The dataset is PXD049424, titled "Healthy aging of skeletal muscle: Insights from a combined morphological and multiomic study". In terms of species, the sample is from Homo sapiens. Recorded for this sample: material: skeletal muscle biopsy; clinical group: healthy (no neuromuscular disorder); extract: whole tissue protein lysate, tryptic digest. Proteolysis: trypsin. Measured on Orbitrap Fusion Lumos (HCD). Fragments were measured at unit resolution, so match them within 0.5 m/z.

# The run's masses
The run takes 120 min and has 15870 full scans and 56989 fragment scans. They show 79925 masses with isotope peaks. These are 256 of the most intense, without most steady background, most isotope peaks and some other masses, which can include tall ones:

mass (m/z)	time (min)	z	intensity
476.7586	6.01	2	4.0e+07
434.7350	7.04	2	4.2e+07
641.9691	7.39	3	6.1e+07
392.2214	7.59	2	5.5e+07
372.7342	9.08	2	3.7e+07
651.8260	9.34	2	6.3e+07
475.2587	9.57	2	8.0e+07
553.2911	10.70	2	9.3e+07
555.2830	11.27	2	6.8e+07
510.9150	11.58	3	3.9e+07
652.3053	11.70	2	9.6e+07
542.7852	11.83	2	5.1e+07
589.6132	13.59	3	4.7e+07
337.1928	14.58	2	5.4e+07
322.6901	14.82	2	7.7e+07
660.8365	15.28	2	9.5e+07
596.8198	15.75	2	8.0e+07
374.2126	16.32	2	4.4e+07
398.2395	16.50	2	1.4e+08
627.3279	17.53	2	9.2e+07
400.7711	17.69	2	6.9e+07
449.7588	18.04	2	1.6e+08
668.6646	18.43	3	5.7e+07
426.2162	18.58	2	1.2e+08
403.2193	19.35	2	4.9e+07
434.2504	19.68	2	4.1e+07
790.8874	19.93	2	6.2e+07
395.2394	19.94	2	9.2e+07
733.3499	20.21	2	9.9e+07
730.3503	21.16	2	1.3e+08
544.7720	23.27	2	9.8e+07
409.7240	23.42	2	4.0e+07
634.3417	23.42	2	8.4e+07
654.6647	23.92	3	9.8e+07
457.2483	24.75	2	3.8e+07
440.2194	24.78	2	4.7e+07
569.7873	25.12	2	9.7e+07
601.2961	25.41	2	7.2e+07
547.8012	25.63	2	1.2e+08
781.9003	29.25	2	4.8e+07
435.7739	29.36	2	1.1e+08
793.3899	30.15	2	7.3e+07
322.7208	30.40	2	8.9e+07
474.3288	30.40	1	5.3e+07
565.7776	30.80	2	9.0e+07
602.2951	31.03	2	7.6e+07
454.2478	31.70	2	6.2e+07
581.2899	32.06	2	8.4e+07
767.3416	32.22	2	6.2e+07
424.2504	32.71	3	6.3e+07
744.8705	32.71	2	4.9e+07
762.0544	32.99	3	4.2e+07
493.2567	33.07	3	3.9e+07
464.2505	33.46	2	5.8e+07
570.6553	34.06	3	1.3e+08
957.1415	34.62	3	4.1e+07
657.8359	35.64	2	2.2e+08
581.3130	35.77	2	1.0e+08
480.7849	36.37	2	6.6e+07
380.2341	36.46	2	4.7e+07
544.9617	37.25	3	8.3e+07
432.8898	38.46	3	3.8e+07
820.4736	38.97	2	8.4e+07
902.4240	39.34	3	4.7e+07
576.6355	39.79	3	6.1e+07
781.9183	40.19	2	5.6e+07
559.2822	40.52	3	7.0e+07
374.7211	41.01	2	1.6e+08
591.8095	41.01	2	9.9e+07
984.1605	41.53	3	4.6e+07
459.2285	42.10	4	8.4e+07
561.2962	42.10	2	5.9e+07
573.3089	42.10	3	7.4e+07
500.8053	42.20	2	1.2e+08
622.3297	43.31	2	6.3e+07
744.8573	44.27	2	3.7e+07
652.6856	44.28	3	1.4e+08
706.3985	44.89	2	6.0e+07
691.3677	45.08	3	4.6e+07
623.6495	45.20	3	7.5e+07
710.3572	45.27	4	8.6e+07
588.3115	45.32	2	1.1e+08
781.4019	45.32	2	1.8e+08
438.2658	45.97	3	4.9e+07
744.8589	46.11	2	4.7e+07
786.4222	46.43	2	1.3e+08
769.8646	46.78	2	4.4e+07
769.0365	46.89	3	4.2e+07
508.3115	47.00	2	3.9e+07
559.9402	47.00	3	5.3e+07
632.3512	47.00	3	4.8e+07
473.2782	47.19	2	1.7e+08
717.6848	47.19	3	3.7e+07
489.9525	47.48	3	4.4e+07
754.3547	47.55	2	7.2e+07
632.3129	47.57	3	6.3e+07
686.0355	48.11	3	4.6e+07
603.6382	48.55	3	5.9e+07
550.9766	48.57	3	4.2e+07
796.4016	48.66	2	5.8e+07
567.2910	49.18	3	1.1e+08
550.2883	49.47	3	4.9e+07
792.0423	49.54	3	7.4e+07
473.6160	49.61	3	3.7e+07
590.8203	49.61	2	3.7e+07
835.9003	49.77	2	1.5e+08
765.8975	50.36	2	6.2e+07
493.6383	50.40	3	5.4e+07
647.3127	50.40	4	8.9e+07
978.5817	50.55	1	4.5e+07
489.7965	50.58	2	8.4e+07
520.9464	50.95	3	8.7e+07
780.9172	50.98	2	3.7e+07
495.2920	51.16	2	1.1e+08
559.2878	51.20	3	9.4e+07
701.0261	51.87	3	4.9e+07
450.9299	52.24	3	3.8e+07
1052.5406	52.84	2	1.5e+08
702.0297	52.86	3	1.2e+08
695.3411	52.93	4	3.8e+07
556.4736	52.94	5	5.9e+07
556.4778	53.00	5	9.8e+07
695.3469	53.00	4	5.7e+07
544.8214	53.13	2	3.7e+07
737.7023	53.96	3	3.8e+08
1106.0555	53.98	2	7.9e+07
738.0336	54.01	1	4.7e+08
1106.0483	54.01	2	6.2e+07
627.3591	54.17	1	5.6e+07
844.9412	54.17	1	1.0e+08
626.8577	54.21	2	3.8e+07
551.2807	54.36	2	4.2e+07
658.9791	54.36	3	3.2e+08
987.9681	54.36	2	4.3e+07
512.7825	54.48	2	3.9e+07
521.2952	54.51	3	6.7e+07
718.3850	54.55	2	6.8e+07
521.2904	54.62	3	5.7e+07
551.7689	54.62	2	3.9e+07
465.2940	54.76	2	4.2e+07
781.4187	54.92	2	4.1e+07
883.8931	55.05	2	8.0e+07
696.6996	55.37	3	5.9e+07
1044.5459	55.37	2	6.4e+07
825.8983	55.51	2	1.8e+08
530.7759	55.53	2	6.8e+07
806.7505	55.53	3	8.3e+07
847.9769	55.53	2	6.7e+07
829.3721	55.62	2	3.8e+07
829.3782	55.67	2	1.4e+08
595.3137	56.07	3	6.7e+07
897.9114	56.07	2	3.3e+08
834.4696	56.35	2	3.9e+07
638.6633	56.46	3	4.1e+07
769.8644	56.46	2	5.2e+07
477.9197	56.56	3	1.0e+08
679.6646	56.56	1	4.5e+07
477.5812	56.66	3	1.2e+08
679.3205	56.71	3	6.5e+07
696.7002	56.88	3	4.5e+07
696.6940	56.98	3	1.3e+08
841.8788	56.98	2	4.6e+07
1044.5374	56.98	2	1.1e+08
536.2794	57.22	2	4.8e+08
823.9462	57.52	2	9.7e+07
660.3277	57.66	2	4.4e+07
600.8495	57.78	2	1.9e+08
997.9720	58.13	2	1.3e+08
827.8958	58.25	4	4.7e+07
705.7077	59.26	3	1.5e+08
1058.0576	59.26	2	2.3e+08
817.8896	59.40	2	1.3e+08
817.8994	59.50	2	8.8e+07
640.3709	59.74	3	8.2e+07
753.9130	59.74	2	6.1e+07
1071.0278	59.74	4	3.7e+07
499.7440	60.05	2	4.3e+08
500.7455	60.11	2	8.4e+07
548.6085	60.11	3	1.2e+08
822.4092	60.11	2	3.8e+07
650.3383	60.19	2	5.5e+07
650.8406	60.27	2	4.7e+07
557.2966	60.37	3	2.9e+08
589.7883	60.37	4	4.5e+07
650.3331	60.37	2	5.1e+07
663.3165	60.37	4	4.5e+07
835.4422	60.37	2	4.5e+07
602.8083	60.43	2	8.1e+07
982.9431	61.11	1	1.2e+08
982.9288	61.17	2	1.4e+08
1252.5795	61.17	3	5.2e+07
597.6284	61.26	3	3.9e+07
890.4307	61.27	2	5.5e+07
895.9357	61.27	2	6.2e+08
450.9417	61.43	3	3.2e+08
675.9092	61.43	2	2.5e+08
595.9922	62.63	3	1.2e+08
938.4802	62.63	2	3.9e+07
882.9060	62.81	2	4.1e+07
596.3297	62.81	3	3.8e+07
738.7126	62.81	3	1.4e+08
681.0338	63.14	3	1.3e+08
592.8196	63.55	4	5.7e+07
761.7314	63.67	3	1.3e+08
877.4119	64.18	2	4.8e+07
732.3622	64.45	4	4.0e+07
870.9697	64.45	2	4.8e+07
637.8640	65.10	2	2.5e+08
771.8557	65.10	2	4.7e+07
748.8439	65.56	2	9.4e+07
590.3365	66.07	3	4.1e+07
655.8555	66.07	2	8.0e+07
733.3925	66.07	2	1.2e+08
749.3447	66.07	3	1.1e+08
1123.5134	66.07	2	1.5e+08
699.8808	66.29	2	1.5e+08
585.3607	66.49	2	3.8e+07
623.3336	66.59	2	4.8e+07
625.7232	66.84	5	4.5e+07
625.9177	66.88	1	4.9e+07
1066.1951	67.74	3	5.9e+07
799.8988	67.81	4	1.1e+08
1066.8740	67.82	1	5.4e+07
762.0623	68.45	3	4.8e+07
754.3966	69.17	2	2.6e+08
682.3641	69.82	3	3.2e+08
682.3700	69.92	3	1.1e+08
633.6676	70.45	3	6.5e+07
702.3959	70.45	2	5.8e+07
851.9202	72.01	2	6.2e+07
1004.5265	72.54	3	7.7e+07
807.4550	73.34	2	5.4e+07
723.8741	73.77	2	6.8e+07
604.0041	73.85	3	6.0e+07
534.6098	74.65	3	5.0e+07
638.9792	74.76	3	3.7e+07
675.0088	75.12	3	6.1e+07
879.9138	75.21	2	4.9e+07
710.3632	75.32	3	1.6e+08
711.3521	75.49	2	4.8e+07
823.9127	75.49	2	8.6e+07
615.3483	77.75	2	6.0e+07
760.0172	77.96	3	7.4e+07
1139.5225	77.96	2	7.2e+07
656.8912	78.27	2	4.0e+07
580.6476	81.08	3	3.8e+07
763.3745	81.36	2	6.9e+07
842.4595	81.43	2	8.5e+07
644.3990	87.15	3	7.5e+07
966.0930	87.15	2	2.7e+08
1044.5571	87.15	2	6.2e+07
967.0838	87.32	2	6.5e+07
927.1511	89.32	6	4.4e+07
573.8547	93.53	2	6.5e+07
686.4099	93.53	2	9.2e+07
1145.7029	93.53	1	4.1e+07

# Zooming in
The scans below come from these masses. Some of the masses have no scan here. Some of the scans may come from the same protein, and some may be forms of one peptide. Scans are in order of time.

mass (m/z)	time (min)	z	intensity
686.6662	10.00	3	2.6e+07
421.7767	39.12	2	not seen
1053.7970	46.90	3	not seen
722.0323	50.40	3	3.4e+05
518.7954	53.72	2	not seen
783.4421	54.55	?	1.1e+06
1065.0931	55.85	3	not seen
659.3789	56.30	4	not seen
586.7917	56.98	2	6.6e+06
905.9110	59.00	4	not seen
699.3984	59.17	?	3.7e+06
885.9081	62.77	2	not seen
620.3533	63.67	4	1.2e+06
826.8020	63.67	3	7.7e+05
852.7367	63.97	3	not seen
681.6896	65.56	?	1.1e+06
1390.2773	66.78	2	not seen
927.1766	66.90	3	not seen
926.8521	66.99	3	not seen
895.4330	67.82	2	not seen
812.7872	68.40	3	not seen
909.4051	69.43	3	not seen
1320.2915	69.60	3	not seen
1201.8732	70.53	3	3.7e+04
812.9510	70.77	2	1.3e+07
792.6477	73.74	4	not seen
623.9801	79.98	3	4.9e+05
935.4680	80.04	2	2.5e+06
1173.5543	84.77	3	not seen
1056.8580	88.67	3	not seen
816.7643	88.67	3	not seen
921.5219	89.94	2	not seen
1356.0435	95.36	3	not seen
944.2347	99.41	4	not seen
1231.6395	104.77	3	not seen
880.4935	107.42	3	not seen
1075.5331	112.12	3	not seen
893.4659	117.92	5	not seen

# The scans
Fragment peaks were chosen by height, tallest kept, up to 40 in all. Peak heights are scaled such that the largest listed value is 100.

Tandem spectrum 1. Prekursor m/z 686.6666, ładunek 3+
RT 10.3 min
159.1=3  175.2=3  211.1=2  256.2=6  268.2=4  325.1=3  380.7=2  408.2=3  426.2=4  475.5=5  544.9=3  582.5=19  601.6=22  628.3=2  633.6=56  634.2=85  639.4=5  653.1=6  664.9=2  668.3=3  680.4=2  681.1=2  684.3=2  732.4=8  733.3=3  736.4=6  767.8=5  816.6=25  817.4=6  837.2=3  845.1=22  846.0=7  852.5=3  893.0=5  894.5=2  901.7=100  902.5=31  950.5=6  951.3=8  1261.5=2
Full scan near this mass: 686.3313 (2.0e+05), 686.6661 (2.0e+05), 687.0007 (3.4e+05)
Peak labels: nothing assigned
Call: unknown

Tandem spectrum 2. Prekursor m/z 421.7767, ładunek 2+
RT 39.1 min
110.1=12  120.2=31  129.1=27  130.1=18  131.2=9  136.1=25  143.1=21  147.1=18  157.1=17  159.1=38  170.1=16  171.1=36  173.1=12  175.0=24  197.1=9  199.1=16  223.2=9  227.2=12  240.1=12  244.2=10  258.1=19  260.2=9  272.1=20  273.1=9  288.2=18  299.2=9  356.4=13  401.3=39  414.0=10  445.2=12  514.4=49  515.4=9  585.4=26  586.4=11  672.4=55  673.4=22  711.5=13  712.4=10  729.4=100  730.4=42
Peak labels: 175.0: y1 +R; 288.2: y2 +I; 401.3: y3 +L; 514.4: y4 +L; 585.4: y5 +A; 672.4: y6 +S; 729.4: y7 +G; 171.1: b2 +LG; 258.1: b3 +S; 157.1: y1-18; 711.5: y7-18; 240.1: b3-18; 143.1: a2; 515.4: y4+i; 586.4: y5+i; 673.4: y6+i; 730.4: y7+i
Call: LGSALLIR (0.99)

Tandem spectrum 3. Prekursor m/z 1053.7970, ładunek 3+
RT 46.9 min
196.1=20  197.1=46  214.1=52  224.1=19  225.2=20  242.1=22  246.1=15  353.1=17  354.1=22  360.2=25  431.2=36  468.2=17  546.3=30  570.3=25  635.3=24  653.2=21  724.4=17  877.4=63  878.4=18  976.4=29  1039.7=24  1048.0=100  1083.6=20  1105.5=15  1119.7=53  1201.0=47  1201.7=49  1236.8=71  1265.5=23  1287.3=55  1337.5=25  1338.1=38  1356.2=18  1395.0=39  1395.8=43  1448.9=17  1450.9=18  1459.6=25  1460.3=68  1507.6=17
Peak labels: 246.1: y2 +VK; 360.2: y3 +N; 431.2: y4 +A; 546.3: y5 +D; 877.4: y8 +SED; 976.4: y9 +V; 1105.5: y10 +E; 1265.5: y11 +C(cam); 1507.6: y13 +LE; 1039.7: y18(2+); 1119.7: y19(2+) +C(cam); 1201.0: y20(2+) +Y; 1236.8: y21(2+) +A; 1287.3: y22(2+) +T; 1337.5: y23(2+) +T; 1395.0: y24(2+) +D; 1459.6: y25(2+) +E; 242.1: b2 +QL; 224.1: b2-18; 225.2: b2-17; 353.1: b3-18; 354.1: b3-17; 468.2: b4-18; 1083.6: b18-18(2+); 1356.2: b23-18(2+); 214.1: a2; 570.3: b5-17 or b10(2+); 1448.9: b25-18(2+) or b25-17(2+); 1048.0: precursor-18(3+); 878.4: y8+i
Call: QLEDTTAYC(cam)GERVELEC(cam)EVSEDDANVK (0.99)

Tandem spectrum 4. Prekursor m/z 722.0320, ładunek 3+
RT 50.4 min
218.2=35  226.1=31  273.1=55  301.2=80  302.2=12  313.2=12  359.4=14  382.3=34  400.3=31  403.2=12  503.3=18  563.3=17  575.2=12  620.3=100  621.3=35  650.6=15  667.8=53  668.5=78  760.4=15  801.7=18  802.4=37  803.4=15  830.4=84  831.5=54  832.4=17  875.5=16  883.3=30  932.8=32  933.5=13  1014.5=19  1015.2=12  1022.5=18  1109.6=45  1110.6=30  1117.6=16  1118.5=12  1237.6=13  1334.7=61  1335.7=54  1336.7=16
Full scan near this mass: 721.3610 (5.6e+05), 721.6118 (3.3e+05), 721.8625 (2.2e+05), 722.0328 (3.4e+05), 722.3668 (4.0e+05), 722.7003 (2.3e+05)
Peak labels: 218.2: y2 +AK; 503.3: y4 +WV; 760.4: y6 +KE; 875.5: y7 +D; 1022.5: y8 +F; 1109.6: y9 +S; 1237.6: y10 +Q; 1334.7: y11 +P; 667.8: y11(2+); 801.7: y14(2+) +GPL; 883.3: y15(2+) +Y; 932.8: y16(2+) +V; 1014.5: y17(2+) +Y; 301.2: b2 +HY; 400.3: b3 +V; 563.3: b4 +Y; 620.3: b5 +G; 359.4: b6(2+) +P; 830.4: b7 +L; 273.1: a2; 802.4: a7; 621.3: b5+i; 1110.6: y9+i; 1335.7: y11+i
Call: HYVYGPLPQSFDKEWVAK (0.99)

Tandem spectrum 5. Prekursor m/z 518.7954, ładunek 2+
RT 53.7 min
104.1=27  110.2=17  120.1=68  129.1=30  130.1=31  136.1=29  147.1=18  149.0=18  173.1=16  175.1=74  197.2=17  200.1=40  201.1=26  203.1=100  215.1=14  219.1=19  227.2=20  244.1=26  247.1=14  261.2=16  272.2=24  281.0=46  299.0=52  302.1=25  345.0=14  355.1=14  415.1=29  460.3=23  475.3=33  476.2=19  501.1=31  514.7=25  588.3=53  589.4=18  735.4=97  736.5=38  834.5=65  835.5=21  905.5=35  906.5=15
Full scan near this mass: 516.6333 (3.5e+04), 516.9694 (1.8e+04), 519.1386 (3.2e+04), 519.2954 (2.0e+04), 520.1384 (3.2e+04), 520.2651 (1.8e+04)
Peak labels: 147.1: y1 +K; 475.3: y4 +SQL; 588.3: y5 +L; 735.4: y6 +F; 834.5: y7 +V; 905.5: y8 +A; 203.1: b2 +MA; 302.1: b3 +V; 129.1: y1-18; 175.1: a2; 120.1: F immonium; 589.4: y5+i; 736.5: y6+i; 835.5: y7+i; 906.5: y8+i
Call: MAVFLSQLK (0.99)

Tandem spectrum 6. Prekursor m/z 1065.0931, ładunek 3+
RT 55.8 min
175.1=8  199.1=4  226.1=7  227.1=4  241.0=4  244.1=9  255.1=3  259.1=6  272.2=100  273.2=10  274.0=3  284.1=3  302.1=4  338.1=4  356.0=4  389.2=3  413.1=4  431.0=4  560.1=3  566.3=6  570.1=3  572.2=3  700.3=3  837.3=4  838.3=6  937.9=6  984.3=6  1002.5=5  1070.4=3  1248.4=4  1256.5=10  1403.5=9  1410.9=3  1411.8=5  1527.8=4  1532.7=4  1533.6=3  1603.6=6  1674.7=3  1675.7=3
Peak labels: 175.1: y1 +R; 272.2: y2 +P; 572.2: y5 +QGD; 700.3: y6 +Q; 837.3: y7 +H; 1527.8: y13; 1674.7: y14 +F; 838.3: y14(2+); 937.9: y16(2+) +AE; 1002.5: y17(2+) +E; 1410.9: y24(2+); 1532.7: y26(2+) +NE; 244.1: b2 +EN; 255.1: y2-17; 226.1: b2-18; 356.0: b3-17; 1675.7: y14+i
Call: ENEN(deam)GEEEEEEAEFGEEDLFHQQGDPR (0.40) / anything else (0.60)

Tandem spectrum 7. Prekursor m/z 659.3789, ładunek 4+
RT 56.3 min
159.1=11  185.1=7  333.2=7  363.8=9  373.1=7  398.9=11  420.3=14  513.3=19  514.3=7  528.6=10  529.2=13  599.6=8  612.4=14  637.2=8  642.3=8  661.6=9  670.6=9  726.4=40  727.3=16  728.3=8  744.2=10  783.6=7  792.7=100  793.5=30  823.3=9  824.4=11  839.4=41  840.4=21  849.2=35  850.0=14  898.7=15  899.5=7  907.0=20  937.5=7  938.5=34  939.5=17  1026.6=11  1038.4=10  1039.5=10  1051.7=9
Peak labels: 333.2: y2 +WK; 1026.6: y8; 670.6: y11(2+) +QGK; 744.2: y12(2+) +F; 792.7: y13(2+) +P; 849.2: y14(2+) +I; 898.7: y15(2+) +V; 599.6: y15(3+); 637.2: y16(3+) +L; 513.3: b5; 612.4: b6 +V; 726.4: b7 +N; 363.8: b7(2+); 839.4: b8 +L; 420.3: b8(2+); 938.5: b9 +V; 1051.7: b10 +I; 661.6: y11-18(2+); 783.6: y13-18(2+); 159.1: W immonium; 514.3: b5+i; 727.3: b7+i; 840.4: b8+i; 939.5: b9+i
Call: RVGEAVNLVIPFQGKPRPELTWK (0.99)

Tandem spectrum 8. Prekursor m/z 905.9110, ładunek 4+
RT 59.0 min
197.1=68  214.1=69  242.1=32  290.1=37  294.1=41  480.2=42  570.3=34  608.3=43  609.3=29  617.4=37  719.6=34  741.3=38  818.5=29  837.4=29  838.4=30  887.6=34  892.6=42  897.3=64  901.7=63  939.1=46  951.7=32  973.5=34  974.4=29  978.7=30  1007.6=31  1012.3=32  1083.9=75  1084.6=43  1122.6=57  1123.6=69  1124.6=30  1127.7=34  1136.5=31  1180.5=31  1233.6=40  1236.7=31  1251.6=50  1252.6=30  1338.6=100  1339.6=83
Compared with scan 3, this peptide measures about 461.25 Da heavier. The peaks in common include scan 3's b2. Moved by the same mass: that scan's y4 to 892.6 (y7 here), y5 to 1007.6 (y8 here), y8 to 1338.6 (y11 here).
Peak labels: 294.1: y2 +FK; 480.2: y3 +W; 608.3: y4 +K; 892.6: y7 +ANV; 1007.6: y8 +D; 1122.6: y9 +D; 1251.6: y10 +E; 1338.6: y11 +S; 978.7: y24(3+); 1012.3: y25(3+) +T; 242.1: b2 +QL; 741.3: b7-18; 214.1: a2; 901.7: precursor-18(4+); 1252.6: y10+i; 1339.6: y11+i
Call: QLEDTTAYC(cam)GERVELEC(cam)EVSEDDANVKWFK (0.90)

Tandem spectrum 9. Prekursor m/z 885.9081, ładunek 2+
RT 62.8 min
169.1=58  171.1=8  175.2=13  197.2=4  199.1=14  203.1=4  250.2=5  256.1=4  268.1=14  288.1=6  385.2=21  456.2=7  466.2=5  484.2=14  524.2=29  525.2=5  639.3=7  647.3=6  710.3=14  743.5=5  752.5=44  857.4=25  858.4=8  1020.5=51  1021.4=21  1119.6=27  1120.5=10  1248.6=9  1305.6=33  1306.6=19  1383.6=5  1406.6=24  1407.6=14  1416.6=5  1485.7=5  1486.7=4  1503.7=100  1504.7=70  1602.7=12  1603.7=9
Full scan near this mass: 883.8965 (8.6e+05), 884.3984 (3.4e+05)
Peak labels: 175.2: y1 +R; 1248.6: y10; 1305.6: y11 +G; 710.3: y12(2+) +N; 466.2: b4; 1306.6: y11+i
Call: FGM(ox)NGQMLC(cam)NLGKER (0.85) / anything else (0.15)

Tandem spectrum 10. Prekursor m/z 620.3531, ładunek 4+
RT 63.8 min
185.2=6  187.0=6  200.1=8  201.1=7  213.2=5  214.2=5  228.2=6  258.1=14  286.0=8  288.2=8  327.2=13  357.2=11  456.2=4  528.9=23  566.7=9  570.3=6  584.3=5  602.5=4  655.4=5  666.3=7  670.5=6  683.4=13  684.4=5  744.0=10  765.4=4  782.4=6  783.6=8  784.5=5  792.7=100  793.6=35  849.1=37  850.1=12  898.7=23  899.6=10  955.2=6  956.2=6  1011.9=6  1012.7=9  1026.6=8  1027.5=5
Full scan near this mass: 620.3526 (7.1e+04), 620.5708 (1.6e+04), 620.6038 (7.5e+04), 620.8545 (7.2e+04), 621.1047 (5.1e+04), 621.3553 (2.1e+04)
Compared with scan 7, the neutral mass is about 156.10 Da lighter. Shared peaks include that scan's y8, y11(2+), y12(2+), y13(2+), y14(2+) and y15(2+). Shifted by that mass: that scan's b5 to 357.2 (b4 here), b6 to 456.2 (b5 here), b7 to 570.3 (b6 here), b8 to 683.4 (b7 here), b9 to 782.4 (b8 here).
Peak labels: 1026.6: y8; 670.5: y11(2+) +QGK; 744.0: y12(2+) +F; 792.7: y13(2+) +P; 528.9: y13(3+); 849.1: y14(2+) +I; 566.7: y14(3+); 898.7: y15(2+) +V; 955.2: y16(2+) +L; 1011.9: y17(2+) +N; 286.0: b3 +VGE; 357.2: b4 +A; 456.2: b5 +V; 570.3: b6 +N; 683.4: b7 +L; 782.4: b8 +V; 783.6: y13-18(2+); 666.3: b7-17; 765.4: b8-17; 258.1: a3; 655.4: a7; 684.4: b7+i; 1027.5: y8+i
Call: VGEAVNLVIPFQGKPRPELTWK (0.99)

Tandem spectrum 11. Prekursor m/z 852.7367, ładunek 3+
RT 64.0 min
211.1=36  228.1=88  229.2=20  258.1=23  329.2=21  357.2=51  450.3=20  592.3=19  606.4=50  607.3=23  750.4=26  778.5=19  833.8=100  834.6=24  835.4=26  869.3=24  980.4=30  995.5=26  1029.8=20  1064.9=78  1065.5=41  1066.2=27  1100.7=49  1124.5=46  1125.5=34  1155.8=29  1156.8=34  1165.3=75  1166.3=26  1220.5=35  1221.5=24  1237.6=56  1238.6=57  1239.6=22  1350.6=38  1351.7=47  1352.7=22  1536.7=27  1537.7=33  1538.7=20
Peak labels: 450.3: y3 +FQR; 606.4: y5 +GV; 835.4: y7 +ND; 995.5: y8 +C(cam); 1124.5: y9 +E; 1237.6: y10 +I; 1350.6: y11 +I; 1536.7: y12 +W; 1064.9: y17(2+); 228.1: b2 +VQ; 357.2: b3 +E; 1155.8: y19-18(2+); 211.1: b2-17; 329.2: a3; 607.3: y5+i; 1125.5: y9+i
Call: VQEAPIDEHWIIEC(cam)NDGVFQR selected as M+1 (0.55) / anything else (0.45)

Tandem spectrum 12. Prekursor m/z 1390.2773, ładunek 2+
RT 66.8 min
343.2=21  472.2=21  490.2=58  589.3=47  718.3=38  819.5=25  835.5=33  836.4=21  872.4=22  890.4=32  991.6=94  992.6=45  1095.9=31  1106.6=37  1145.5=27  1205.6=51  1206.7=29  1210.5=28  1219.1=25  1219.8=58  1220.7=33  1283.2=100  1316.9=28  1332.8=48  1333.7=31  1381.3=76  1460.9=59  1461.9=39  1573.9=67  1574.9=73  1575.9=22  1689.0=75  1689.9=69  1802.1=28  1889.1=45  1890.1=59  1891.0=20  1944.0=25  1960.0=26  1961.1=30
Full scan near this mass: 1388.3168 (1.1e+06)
Peak labels: 835.5: y8; 991.6: y9 +R; 1106.6: y10 +D; 1219.8: y11 +I; 1332.8: y12 +I; 1460.9: y13 +Q; 1573.9: y14 +I; 1689.0: y15 +D; 1802.1: y16 +I; 1889.1: y17 +S; 1960.0: y18 +A; 1095.9: y20(2+) +ET; 1145.5: y21(2+) +V; 1219.1: y22(2+) +F; 1283.2: y23(2+) +K; 343.2: b3 +VDK; 490.2: b4 +F; 589.3: b5 +V; 718.3: b6 +E; 819.5: b7 +T; 890.4: b8 +A; 1205.6: b11 +SID; 1944.0: b17; 1316.9: b24(2+); 472.2: b4-18; 872.4: b8-18; 1210.5: b22(2+) or y22-17(2+); 836.4: y8+i; 992.6: y9+i; 1206.7: b11+i; 1220.7: y11+i; 1333.7: y12+i; 1461.9: y13+i; 1574.9: y14+i; 1689.9: y15+i; 1890.1: y17+i; 1961.1: y18+i
Call: VDKFVETASIDIQIIDRPGPPQIVK selected as M+1 (0.99)

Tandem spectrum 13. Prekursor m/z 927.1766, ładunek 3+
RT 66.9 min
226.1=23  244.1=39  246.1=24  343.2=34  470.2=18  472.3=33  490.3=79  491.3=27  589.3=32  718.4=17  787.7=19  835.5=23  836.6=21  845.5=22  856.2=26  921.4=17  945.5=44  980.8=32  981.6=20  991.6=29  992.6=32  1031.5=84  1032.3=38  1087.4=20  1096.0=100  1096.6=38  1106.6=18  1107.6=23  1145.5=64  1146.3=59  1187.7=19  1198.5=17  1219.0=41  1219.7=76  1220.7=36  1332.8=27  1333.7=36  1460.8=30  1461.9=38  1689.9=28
Peak labels: 246.1: y2 +VK; 244.1: y4(2+) +QI; 835.5: y8; 991.6: y9 +R; 1106.6: y10 +D; 1219.7: y11 +I; 1332.8: y12 +I; 1461.9: y13 +Q(deam); 787.7: y14(2+) +I; 1689.9: y15 +D; 845.5: y15(2+); 945.5: y17(2+) +SI; 980.8: y18(2+) +A; 1031.5: y19(2+) +T; 1096.0: y20(2+) +E; 1145.5: y21(2+) +V; 1219.0: y22(2+) +F; 856.2: y23(3+) +K; 343.2: b3 +VDK; 490.3: b4 +F; 589.3: b5 +V; 718.4: b6 +E; 470.2: y4-17; 472.3: b4-18; 1187.7: b11-18; 1087.4: y20-18(2+) or y20-17(2+); 921.4: precursor-18(3+); 491.3: b4+i; 1220.7: y11+i
Call: VDKFVETASIDIQ(deam)IIDRPGPPQIVK (0.45) / VDKFVETASIDIQIIDRPGPPQ(deam)IVK (0.40)
The doubt is over which residue is modified.

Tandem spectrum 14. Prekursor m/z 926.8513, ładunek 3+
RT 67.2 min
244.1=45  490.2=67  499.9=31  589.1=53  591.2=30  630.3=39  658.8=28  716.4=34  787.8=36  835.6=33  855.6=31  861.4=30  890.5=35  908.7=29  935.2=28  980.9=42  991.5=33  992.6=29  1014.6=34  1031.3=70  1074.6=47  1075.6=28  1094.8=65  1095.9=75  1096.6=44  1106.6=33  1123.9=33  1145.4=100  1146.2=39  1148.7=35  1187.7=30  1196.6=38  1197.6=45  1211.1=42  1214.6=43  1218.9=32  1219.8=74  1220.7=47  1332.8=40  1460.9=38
Peak labels: 835.6: y8; 991.5: y9 +R; 1106.6: y10 +D; 1219.8: y11 +I; 1332.8: y12 +I; 1460.9: y13 +Q; 787.8: y14(2+) +I; 980.9: y18(2+); 1031.3: y19(2+) +T; 1095.9: y20(2+) +E; 1145.4: y21(2+) +V; 1218.9: y22(2+) +F; 855.6: y23(3+) +K; 490.2: b4; 890.5: b8; 1211.1: b22(2+); 1187.7: b11-18; 1220.7: y11+i
Call: VDKFVETASIDIQIIDRPGPPQIVK (0.99)

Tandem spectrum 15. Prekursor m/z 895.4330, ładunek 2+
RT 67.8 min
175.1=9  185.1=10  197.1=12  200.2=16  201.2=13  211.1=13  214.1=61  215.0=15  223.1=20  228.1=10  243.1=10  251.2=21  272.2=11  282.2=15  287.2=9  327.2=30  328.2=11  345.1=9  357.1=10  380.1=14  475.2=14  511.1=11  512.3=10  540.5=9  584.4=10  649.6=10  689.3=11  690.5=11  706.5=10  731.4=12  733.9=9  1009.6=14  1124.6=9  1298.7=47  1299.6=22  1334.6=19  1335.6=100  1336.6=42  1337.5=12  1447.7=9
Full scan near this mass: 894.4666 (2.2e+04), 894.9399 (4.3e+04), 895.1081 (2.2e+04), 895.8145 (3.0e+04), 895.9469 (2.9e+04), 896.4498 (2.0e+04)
Peak labels: 175.1: y1 +R; 584.4: y4 +FYV; 731.4: y5 +F; 1009.6: y7 +N(deam)Y; 1124.6: y8 +D; 1335.6: y10 +PN; 214.1: b2 +VN; 327.2: b3 +L; 197.1: b2-17; 1336.6: y10+i
Call: VNLQPNDN(deam)YFFYVR (0.95)

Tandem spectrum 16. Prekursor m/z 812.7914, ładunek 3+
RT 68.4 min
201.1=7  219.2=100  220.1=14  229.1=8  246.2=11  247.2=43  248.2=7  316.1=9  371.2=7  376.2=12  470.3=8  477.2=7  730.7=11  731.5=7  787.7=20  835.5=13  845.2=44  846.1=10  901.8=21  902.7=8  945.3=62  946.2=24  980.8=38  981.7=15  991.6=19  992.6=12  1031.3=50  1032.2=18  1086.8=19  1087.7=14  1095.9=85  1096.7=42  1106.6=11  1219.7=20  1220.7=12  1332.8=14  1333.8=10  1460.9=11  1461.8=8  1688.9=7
Compared with scan 14, the neutral mass is about 342.18 Da lighter. Shared peaks include that scan's y10, y11, y12, y13, y14(2+), y18(2+), y19(2+) and y20(2+).
Peak labels: 246.2: y2 +VK; 835.5: y8; 991.6: y9 +R; 1106.6: y10 +D; 1219.7: y11 +I; 1332.8: y12 +I; 1460.9: y13 +Q; 787.7: y14(2+) +I; 1688.9: y15 +D; 845.2: y15(2+); 901.8: y16(2+) +I; 945.3: y17(2+) +S; 980.8: y18(2+) +A; 1031.3: y19(2+) +T; 1095.9: y20(2+) +E; 247.2: b2 +FV; 376.2: b3 +E; 477.2: b4 +T; 470.3: y4-17; 219.2: a2; 229.1: b2-18 or y2-17; 730.7: y13(2+) or y20(3+); 992.6: y9+i; 1220.7: y11+i; 1333.8: y12+i; 1461.8: y13+i
Call: FVETASIDIQIIDRPGPPQIVK (0.99)

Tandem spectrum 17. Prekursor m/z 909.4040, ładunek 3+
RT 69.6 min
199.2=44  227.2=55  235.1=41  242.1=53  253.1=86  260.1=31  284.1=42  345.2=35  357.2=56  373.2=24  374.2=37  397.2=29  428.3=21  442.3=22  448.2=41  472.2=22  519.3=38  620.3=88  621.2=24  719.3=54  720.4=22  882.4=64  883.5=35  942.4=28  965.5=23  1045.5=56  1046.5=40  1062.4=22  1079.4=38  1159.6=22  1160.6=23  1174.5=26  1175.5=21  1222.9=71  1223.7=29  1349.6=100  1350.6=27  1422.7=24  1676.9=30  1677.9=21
Peak labels: 448.2: y4; 519.3: y5 +A; 260.1: y5(2+); 620.3: y6 +T; 719.3: y7 +V; 882.4: y8 +Y; 1045.5: y9 +Y; 1174.5: y10 +E; 227.2: b2 +IL; 374.2: b3 +F; 373.2: y3-18; 1159.6: b20-18(2+); 199.2: a2; 621.2: y6+i; 720.4: y7+i; 883.5: y8+i; 1046.5: y9+i; 1175.5: y10+i
Call: ILFINNC(cam)QMTDDSEYYVTAGDEK (0.90)

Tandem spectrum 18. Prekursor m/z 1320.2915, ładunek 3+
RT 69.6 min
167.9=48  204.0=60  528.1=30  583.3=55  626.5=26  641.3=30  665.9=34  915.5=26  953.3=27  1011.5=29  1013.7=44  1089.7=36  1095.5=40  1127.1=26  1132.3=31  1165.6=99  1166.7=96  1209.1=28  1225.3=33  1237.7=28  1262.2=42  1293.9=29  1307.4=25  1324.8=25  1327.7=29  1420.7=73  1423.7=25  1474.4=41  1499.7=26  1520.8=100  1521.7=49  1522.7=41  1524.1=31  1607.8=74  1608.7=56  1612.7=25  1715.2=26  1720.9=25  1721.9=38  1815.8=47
Peak labels: 1011.5: y10; 1165.6: y12 +PG; 583.3: y12(2+); 1423.7: y14 +EE; 1520.8: y15 +P; 1607.8: y16 +S; 1720.9: y17 +L; 1293.9: y25(2+); 626.5: b7; 1095.5: b11; 915.5: b17(2+); 1013.7: b19(2+) +PV; 1474.4: b28(2+); 1521.7: y15+i; 1608.7: y16+i
Call: SGGHSLSPEENEFAEEEPVLVLSPEEPGPGPAAVSC(cam)PR selected as M+1 (0.90)

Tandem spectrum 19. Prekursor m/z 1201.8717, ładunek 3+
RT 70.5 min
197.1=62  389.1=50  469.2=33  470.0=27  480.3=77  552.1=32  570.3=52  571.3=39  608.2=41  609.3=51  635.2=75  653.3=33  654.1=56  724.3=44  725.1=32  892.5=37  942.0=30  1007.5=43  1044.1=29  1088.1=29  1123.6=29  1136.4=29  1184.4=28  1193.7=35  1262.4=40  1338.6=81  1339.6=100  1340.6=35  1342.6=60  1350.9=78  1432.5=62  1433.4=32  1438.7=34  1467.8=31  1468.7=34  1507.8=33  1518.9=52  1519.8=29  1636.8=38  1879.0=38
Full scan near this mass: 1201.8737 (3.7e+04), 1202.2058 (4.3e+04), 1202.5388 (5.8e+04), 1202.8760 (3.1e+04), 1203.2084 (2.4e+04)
Compared with scan 8, the neutral mass is about 17.02 Da lighter. Recurring here: that scan's y3, y4, y7, y8 and y11.
Peak labels: 480.3: y3 +WFK; 608.2: y4 +K; 892.5: y7 +ANV; 1007.5: y8 +D; 1338.6: y11 +SED; 469.2: b4; 570.3: b5 +T; 653.3: b6-18; 197.1: a2
Call: (pyro)-QLEDTTAYC(cam)GERVELEC(cam)EVSEDDANVKWFK (0.60) / anything else (0.40)

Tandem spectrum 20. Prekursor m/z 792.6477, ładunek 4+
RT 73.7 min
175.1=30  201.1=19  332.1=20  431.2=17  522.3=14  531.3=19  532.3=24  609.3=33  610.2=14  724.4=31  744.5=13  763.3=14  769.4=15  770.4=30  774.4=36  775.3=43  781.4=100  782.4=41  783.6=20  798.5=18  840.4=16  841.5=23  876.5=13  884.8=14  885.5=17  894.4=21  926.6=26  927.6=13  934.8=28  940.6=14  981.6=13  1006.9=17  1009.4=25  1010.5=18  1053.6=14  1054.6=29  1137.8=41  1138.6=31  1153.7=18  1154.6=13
Peak labels: 175.1: y1 +R; 522.3: y4 +FSL; 609.3: y5 +S; 724.4: y6 +D; 781.4: y7 +G; 894.4: y8 +L; 1009.4: y9 +D; 934.8: b16(2+); 1006.9: b18(2+) +SG; 1137.8: b20(2+) +FD; 763.3: y7-18; 610.2: y5+i; 782.4: y7+i; 1010.5: y9+i
Call: IEGHQLTYDNINKLEVSGFDLGDSFSLR (0.90)

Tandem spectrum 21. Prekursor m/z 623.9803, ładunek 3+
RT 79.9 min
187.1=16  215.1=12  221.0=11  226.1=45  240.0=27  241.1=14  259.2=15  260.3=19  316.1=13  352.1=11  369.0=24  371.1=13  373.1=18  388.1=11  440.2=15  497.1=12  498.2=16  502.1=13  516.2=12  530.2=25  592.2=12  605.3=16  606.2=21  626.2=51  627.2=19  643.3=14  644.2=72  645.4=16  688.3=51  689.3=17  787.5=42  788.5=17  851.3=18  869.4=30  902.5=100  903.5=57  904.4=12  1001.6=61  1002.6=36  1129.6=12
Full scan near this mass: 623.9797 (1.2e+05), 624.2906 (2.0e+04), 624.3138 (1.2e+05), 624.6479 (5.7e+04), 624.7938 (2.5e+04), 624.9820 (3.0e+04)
Peak labels: 260.3: y2 +LK; 187.1: y3(2+) +L; 688.3: y5 +WE; 787.5: y6 +V; 902.5: y7 +D; 1001.6: y8 +V; 1129.6: y9 +Q; 644.2: b5; 869.4: b7 +PQ; 592.2: b10(2+) +VDV; 240.0: b2-17; 369.0: b3-17; 497.1: b4-18; 498.2: b4-17; 626.2: b5-18; 605.3: y10-17(2+) or y10-18(2+); 627.2: b5-18+i; 645.4: b5+i; 689.3: y5+i; 788.5: y6+i; 903.5: y7+i; 1002.6: y8+i
Call: QQEEEPQVDVWELLK (0.99)

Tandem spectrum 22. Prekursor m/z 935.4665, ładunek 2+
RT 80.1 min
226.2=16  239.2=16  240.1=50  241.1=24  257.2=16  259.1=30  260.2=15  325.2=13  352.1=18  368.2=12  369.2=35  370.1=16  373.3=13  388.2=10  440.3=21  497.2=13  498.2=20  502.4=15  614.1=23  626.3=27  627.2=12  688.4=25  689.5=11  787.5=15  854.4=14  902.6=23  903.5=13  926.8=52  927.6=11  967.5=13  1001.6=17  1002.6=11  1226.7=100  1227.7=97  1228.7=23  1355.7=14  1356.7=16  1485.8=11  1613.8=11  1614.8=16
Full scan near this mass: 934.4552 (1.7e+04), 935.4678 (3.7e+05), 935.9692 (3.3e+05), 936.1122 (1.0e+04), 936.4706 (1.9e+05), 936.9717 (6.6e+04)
The same neutral mass as scan 21, at another charge and at about the same time. Shared peaks include that scan's y2, y5, y6, y7 and y8.
Peak labels: 260.2: y2 +LK; 373.3: y3 +L; 502.4: y4 +E; 688.4: y5 +W; 787.5: y6 +V; 902.6: y7 +D; 1001.6: y8 +V; 1226.7: y10 +PQ; 614.1: y10(2+); 1355.7: y11 +E; 1613.8: y13 +EE; 257.2: b2 +QQ; 239.2: b2-18; 240.1: b2-17; 368.2: b3-18; 369.2: b3-17; 497.2: b4-18; 498.2: b4-17; 626.3: b5-18; 926.8: precursor-18(2+); 689.5: y5+i; 903.5: y7+i; 1002.6: y8+i; 1227.7: y10+i
Call: QQEEEPQVDVWELLK (0.99)

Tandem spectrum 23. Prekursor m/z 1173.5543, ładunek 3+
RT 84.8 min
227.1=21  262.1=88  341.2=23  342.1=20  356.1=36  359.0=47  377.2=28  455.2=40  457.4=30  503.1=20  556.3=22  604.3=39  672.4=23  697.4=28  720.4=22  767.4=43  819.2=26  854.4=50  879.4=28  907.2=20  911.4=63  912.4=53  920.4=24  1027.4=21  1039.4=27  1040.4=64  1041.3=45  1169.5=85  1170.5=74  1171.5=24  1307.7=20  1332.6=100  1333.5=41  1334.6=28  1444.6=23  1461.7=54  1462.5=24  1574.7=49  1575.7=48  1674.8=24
Peak labels: 262.1: y2 +SR; 377.2: y3 +D; 604.3: y5 +NL; 767.4: y6 +Y; 854.4: y7 +S; 911.4: y8 +G; 1040.4: y9 +E; 1169.5: y10 +E; 1332.6: y11 +Y; 1461.7: y12 +E; 1574.7: y13 +L; 672.4: b7; 1444.6: y12-17; 1041.3: y9+i; 1170.5: y10+i; 1333.5: y11+i; 1462.5: y12+i; 1575.7: y13+i
Call: ISSLAVTFSPQTEEPEEVLEYEEGSYNLDSR (0.85) / anything else (0.15)

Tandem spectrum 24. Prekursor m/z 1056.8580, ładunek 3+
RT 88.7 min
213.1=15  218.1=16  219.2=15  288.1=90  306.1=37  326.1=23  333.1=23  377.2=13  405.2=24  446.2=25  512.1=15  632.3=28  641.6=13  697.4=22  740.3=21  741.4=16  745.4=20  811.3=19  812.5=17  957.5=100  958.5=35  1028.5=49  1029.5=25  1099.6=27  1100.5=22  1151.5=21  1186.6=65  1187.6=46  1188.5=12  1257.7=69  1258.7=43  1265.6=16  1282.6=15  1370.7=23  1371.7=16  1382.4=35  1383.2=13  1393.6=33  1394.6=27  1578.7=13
Peak labels: 218.1: y2 +AK; 333.1: y3 +D; 446.2: y4 +I; 632.3: y5 +W; 745.4: y6 +L; 957.5: y8 +PD; 1028.5: y9 +A; 1099.6: y10 +A; 1186.6: y11 +S; 1257.7: y12 +A; 1370.7: y13 +L; 1382.4: y26(2+); 306.1: b3 +GTF; 405.2: b4 +V; 1151.5: b11; 288.1: b3-18; 377.2: a4; 958.5: y8+i; 1029.5: y9+i; 1100.5: y10+i; 1187.6: y11+i; 1258.7: y12+i; 1371.7: y13+i
Call: GTFVPDILHGNFQ(deam)EGGQLASAAPDLWIDAK (0.30) / GTFVPDILHGNFQEGGQ(deam)LASAAPDLWIDAK (0.25) / GTFVPDILHGNFQEGGQLASAAPDLWIDAK selected as M+1 (0.10) / GTFVPDILHGN(deam)FQEGGQLASAAPDLWIDAK (0.10) / anything else (0.25)

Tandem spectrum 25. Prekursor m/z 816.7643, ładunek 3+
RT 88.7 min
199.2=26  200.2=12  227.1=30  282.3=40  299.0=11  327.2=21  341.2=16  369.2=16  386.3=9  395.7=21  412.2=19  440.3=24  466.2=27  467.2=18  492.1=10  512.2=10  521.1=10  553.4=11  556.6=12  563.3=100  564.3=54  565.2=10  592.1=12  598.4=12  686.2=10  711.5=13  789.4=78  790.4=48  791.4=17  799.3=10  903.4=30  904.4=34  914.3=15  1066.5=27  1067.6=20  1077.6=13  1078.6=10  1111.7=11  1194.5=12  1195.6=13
Peak labels: 369.2: y3 +PPR; 466.2: y4 +P; 563.3: y5 +P; 282.3: y5(2+); 789.4: y7 +PE; 904.4: y8 +N(deam); 1195.6: y10 +QY; 598.4: y10(2+); 227.1: b2 +IL; 341.2: b4 +GG; 440.3: b5 +V; 553.4: b6 +I; 711.5: b8 +SA; 556.6: b12(2+); 592.1: b13(2+) +A; 199.2: a2; 412.2: a5; 1111.7: y22(2+) or b12; 790.4: y7+i
Call: ILGGVISAISEAAAQYN(deam)PEPPPPR (0.55) / ILGGVISAISEAAAQ(deam)YNPEPPPPR (0.30) / anything else (0.15)
The doubt is over which residue is modified.

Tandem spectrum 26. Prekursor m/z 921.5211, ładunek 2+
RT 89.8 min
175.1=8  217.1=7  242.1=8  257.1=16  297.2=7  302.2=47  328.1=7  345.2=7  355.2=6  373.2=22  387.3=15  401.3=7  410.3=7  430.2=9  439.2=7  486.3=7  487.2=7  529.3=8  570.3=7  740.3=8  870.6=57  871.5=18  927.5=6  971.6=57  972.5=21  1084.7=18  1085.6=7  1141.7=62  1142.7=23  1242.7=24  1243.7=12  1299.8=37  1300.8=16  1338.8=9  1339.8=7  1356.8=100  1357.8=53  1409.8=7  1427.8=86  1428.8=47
Peak labels: 175.1: y1 +R; 401.3: y3 +LI; 529.3: y4 +Q; 870.6: y7 +PML; 971.6: y8 +T; 1084.7: y9 +I; 1141.7: y10 +G; 1242.7: y11 +T; 1299.8: y12 +G; 1356.8: y13 +G; 1427.8: y14 +A; 302.2: b3 +LGM; 486.3: b5 +IA; 871.5: b10; 972.5: b11 +T; 1338.8: y13-18; 1409.8: y14-18; 740.3: b9-18; 387.3: a4; 1085.6: y9+i; 1142.7: y10+i; 1243.7: y11+i; 1300.8: y12+i; 1357.8: y13+i; 1428.8: y14+i
Call: LGMIAGGTGITPMLQLIR (0.99)

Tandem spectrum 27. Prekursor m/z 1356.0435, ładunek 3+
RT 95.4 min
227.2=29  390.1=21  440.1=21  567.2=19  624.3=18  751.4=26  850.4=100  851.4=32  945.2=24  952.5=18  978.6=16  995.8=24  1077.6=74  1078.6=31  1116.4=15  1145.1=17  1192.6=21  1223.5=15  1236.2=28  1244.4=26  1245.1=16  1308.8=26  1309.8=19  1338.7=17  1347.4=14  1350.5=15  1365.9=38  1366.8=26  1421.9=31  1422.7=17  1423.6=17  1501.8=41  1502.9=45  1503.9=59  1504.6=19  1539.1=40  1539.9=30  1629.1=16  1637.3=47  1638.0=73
Peak labels: 440.1: y3 +HQR; 624.3: y5 +AI; 850.4: y7 +PE; 978.6: y8 +K; 1077.6: y9 +V; 1192.6: y10 +D; 1501.8: y13 +PVL; 751.4: y13(2+); 995.8: y18(2+); 1116.4: y21(2+) +GLA; 1145.1: y22(2+) +G; 1244.4: y24(2+) +QA; 1365.9: y26(2+) +IE; 1421.9: y27(2+) +I; 1503.9: y28(2+) +Y; 1539.1: y29(2+) +A; 1637.3: y31(2+) +PV; 227.2: b2 +LL; 390.1: b3 +Y; 1223.5: b10; 851.4: y7+i; 1078.6: y9+i
Call: LLYEC(cam)NPVAYIIEQAGGLATTGTQ(deam)PVLDVKPEAIHQR (0.45) / LLYEC(cam)NPVAYIIEQAGGLATTGTQPVLDVKPEAIHQR selected as M+1 (0.40) / anything else (0.15)
The 1 Da shift has two readings: isotope or deamidation.

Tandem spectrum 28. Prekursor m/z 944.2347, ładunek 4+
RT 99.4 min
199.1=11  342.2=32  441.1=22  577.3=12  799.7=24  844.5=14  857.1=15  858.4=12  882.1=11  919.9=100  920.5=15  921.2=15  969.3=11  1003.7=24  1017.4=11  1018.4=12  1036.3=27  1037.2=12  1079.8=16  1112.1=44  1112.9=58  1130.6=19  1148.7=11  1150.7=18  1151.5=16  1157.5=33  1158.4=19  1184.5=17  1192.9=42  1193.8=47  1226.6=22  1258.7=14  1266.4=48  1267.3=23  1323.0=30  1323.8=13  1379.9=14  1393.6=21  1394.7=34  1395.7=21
Peak labels: 858.4: y7; 1258.7: y10 +RED; 799.7: y13(2+) +IIL; 857.1: y14(2+) +D; 921.2: y15(2+) +K; 1036.3: y17(2+) +TE; 1157.5: y19(2+) +NQ; 1192.9: y20(2+) +A; 1266.4: y21(2+) +F; 844.5: y21(3+); 1323.0: y22(2+) +L; 919.9: y23(3+) +L; 969.3: y24(3+) +F; 1112.1: y28(3+); 1150.7: y29(3+) +D; 441.1: b4; 1017.4: b9; 1130.6: b10 +L; 1226.6: b11-17
Call: VPEDPTQCFLLFANQTEKDIILREDLEELQAR (0.99)

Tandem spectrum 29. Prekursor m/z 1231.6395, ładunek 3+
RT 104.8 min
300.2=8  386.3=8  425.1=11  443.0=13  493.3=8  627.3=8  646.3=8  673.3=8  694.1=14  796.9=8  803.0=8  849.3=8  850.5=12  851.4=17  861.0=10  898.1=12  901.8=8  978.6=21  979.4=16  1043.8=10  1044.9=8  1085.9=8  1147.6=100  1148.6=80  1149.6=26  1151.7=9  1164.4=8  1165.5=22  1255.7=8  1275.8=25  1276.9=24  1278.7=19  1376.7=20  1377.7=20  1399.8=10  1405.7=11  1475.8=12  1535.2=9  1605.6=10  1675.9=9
Peak labels: 850.5: y8; 1147.6: y11 +PSL; 1275.8: y12 +Q; 1376.7: y13 +T; 1475.8: y14 +V; 1675.9: y16 +AE; 493.3: b4; 849.3: b7 +QDL; 425.1: b7(2+); 1405.7: b11; 1255.7: y24-18(2+); 803.0: b13(2+) or y15(2+); 1148.6: y11+i; 1276.9: y12+i; 1377.7: y13+i
Call: LIHEQDLEWLQQADVVVAEVTQPSLGVGYELGR selected as M+1 (0.75) / LIHEQ(deam)DLEWLQQADVVVAEVTQPSLGVGYELGR (0.05) / anything else (0.20)

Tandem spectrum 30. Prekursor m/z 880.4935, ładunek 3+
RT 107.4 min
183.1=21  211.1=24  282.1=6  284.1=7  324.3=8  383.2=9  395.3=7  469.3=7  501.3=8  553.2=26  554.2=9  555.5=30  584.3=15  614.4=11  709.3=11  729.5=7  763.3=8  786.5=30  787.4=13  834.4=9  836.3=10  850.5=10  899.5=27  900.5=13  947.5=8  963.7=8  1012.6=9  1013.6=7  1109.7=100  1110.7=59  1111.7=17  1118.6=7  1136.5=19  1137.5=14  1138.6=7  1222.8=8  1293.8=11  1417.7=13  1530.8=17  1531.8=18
Peak labels: 501.3: y5; 614.4: y6 +I; 729.5: y7 +D; 786.5: y8 +G; 899.5: y9 +L; 1012.6: y10 +L; 1109.7: y11 +P; 555.5: y11(2+); 1222.8: y12 +L; 1293.8: y13 +A; 584.3: b6; 1136.5: b12; 1417.7: b15 +PIA; 709.3: b15(2+); 1530.8: b16 +L; 284.1: b3-17; 834.4: b9-17; 1118.6: b12-18; 787.4: y8+i; 900.5: y9+i; 1110.7: y11+i; 1137.5: b12+i; 1531.8: b16+i
Call: DGKP(ox)GLP(ox)GPP(ox)GDPIALPLLGDIGALLK (0.35) / anything else (0.65)

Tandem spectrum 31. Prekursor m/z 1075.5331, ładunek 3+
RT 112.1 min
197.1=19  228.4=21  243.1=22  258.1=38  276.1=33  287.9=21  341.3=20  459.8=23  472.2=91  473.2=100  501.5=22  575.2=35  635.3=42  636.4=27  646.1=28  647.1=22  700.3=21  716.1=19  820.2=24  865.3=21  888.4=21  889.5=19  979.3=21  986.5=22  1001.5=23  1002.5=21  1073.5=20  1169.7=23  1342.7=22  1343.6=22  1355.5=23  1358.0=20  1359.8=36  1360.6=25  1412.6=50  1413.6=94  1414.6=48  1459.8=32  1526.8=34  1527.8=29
Peak labels: 276.1: y2 +EK; 472.2: y4 +PV; 635.3: y5 +Y; 865.3: y7 +TE; 979.3: y8 +N; 1355.5: y12; 1412.6: y13 +G; 820.2: y15(2+) +IL; 575.2: b6; 888.4: b9 +ANQ; 1001.5: b10 +L; 1359.8: b14; 1360.6: b14+i
Call: AFAGDIANQLATDAVQILGGN(deam)GFNTEYPVEK (0.85) / anything else (0.15)

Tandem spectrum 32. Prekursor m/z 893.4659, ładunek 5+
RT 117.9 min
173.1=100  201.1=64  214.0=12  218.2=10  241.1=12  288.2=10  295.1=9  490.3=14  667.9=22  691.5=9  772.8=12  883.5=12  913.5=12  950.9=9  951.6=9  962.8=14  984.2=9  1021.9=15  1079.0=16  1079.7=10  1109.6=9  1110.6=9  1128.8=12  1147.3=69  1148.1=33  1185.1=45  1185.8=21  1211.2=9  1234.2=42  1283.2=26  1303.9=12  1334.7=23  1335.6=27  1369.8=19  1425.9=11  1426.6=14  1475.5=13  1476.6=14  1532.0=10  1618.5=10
Peak labels: 218.2: y2 +AK; 1109.6: y9; 1334.7: y11 +PQ; 667.9: y11(2+); 772.8: y13(2+) +PL; 1303.9: y21(2+); 913.5: y22(3+) +M; 1425.9: y23(2+) +I; 950.9: y23(3+); 1475.5: y24(2+) +V; 984.2: y24(3+); 1532.0: y25(2+) +L; 1079.0: y27(3+) +TA; 1185.1: y30(3+) +IGF; 201.1: b2 +TV; 173.1: a2; 1021.9: b19(2+) or y25(3+)
Call: TVVGGAMFFIGFTALVIMWQKHYVYGPLPQSFDKEWVAK selected as M+2 (0.55) / TVVGGAMFFIGFTALVIMWQKHYVYGPLPQ(deam)SFDKEWVAK selected as M+1 (0.20) / TVVGGAMFFIGFTALVIMWQ(deam)KHYVYGPLPQSFDKEWVAK selected as M+1 (0.15)
The 1 Da shift has two readings: isotope or deamidation.

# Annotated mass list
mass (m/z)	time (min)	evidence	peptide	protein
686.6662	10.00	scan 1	not assigned	-
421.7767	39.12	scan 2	LGSALLIR	COL19A1
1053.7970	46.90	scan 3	QLEDTTAYC(cam)GERVELEC(cam)EVSEDDANVK	MYBPC1
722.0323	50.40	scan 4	HYVYGPLPQSFDKEWVAK	COX4I1
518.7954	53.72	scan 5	MAVFLSQLK	COL19A1
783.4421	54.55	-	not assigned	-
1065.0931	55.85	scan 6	ENEN(deam)GEEEEEEAEFGEEDLFHQQGDPR (only a guess)	LMNB2, if the peptide is right
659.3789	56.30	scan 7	RVGEAVNLVIPFQGKPRPELTWK	MYBPC1
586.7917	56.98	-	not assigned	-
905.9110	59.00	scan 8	QLEDTTAYC(cam)GERVELEC(cam)EVSEDDANVKWFK	MYBPC1
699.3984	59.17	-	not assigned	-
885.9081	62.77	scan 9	FGM(ox)NGQMLC(cam)NLGKER	-
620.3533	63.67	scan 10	VGEAVNLVIPFQGKPRPELTWK	MYBPC1
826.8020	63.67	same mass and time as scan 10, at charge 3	VGEAVNLVIPFQGKPRPELTWK	MYBPC1
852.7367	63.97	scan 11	VQEAPIDEHWIIEC(cam)NDGVFQR selected as M+1 (uncertain)	GAMT, if the peptide is right
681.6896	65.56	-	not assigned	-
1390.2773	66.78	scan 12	VDKFVETASIDIQIIDRPGPPQIVK selected as M+1	MYBPC1
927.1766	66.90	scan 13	VDKFVETASIDIQ(deam)IIDRPGPPQIVK (site uncertain)	MYBPC1
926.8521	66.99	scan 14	VDKFVETASIDIQIIDRPGPPQIVK	MYBPC1
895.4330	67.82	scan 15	VNLQPNDN(deam)YFFYVR	CMYA5
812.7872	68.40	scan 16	FVETASIDIQIIDRPGPPQIVK	MYBPC1
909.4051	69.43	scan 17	ILFINNC(cam)QMTDDSEYYVTAGDEK	MYBPC1
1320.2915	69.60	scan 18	SGGHSLSPEENEFAEEEPVLVLSPEEPGPGPAAVSC(cam)PR selected as M+1	PODN
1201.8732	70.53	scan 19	(pyro)-QLEDTTAYC(cam)GERVELEC(cam)EVSEDDANVKWFK (uncertain)	MYBPC1, if the peptide is right
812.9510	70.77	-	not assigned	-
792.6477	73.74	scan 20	IEGHQLTYDNINKLEVSGFDLGDSFSLR	COL19A1
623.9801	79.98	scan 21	QQEEEPQVDVWELLK	MYBPC1
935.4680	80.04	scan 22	QQEEEPQVDVWELLK	MYBPC1
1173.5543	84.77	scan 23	ISSLAVTFSPQTEEPEEVLEYEEGSYNLDSR	PRUNE2
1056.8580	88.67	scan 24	GTFVPDILHGNFQ(deam)EGGQLASAAPDLWIDAK (only a guess)	PRUNE2, if the peptide is right
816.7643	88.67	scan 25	ILGGVISAISEAAAQYN(deam)PEPPPPR (site uncertain)	CAPNS1
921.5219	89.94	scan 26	LGMIAGGTGITPMLQLIR	CYB5R1 (or a close relative)
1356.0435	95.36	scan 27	LLYEC(cam)NPVAYIIEQAGGLATTGTQ(deam)PVLDVKPEAIHQR (uncertain)	FBP2
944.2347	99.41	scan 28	VPEDPTQCFLLFANQTEKDIILREDLEELQAR	CYB5R1
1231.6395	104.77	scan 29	LIHEQDLEWLQQADVVVAEVTQPSLGVGYELGR selected as M+1 (modification uncertain)	DNPH1
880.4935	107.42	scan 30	DGKP(ox)GLP(ox)GPP(ox)GDPIALPLLGDIGALLK (only a guess)	COL19A1, if the peptide is right
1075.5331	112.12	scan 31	AFAGDIANQLATDAVQILGGN(deam)GFNTEYPVEK	ACADM
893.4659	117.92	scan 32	TVVGGAMFFIGFTALVIMWQKHYVYGPLPQSFDKEWVAK selected as M+2 (uncertain)	COX4I1

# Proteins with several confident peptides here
- Scans 2, 5 and 20: 3 peptides of Collagen alpha-1(XIX) chain (COL19A1, Q14993). These scans cover residues 39-66, 79-86 and 1034-1042 of its 1142 residues. Scan 30 may belong here too.
- Scans 3, 7, 8, 10, 12, 13, 14, 16, 17, 21 and 22: 8 peptides of Myosin-binding protein C, slow-type (MYBPC1, Q00872). These scans cover residues 201-215, 308-330, 347-376, 852-874 and 915-939 of its 1141 residues. Scan 19 may belong here too.
- Scans 4 and 32: 2 peptides of Cytochrome c oxidase subunit 4 isoform 1, mitochondrial (COX4I1, P13073). These scans cover residues 102-140 of its 169 residues.
- Scans 26 and 28: 2 peptides of NADH-cytochrome b5 reductase 1 (CYB5R1, Q9UHQ9). These scans cover residues 179-196 and 201-232 of its 305 residues. 1 of the peptides could also come from a close relative.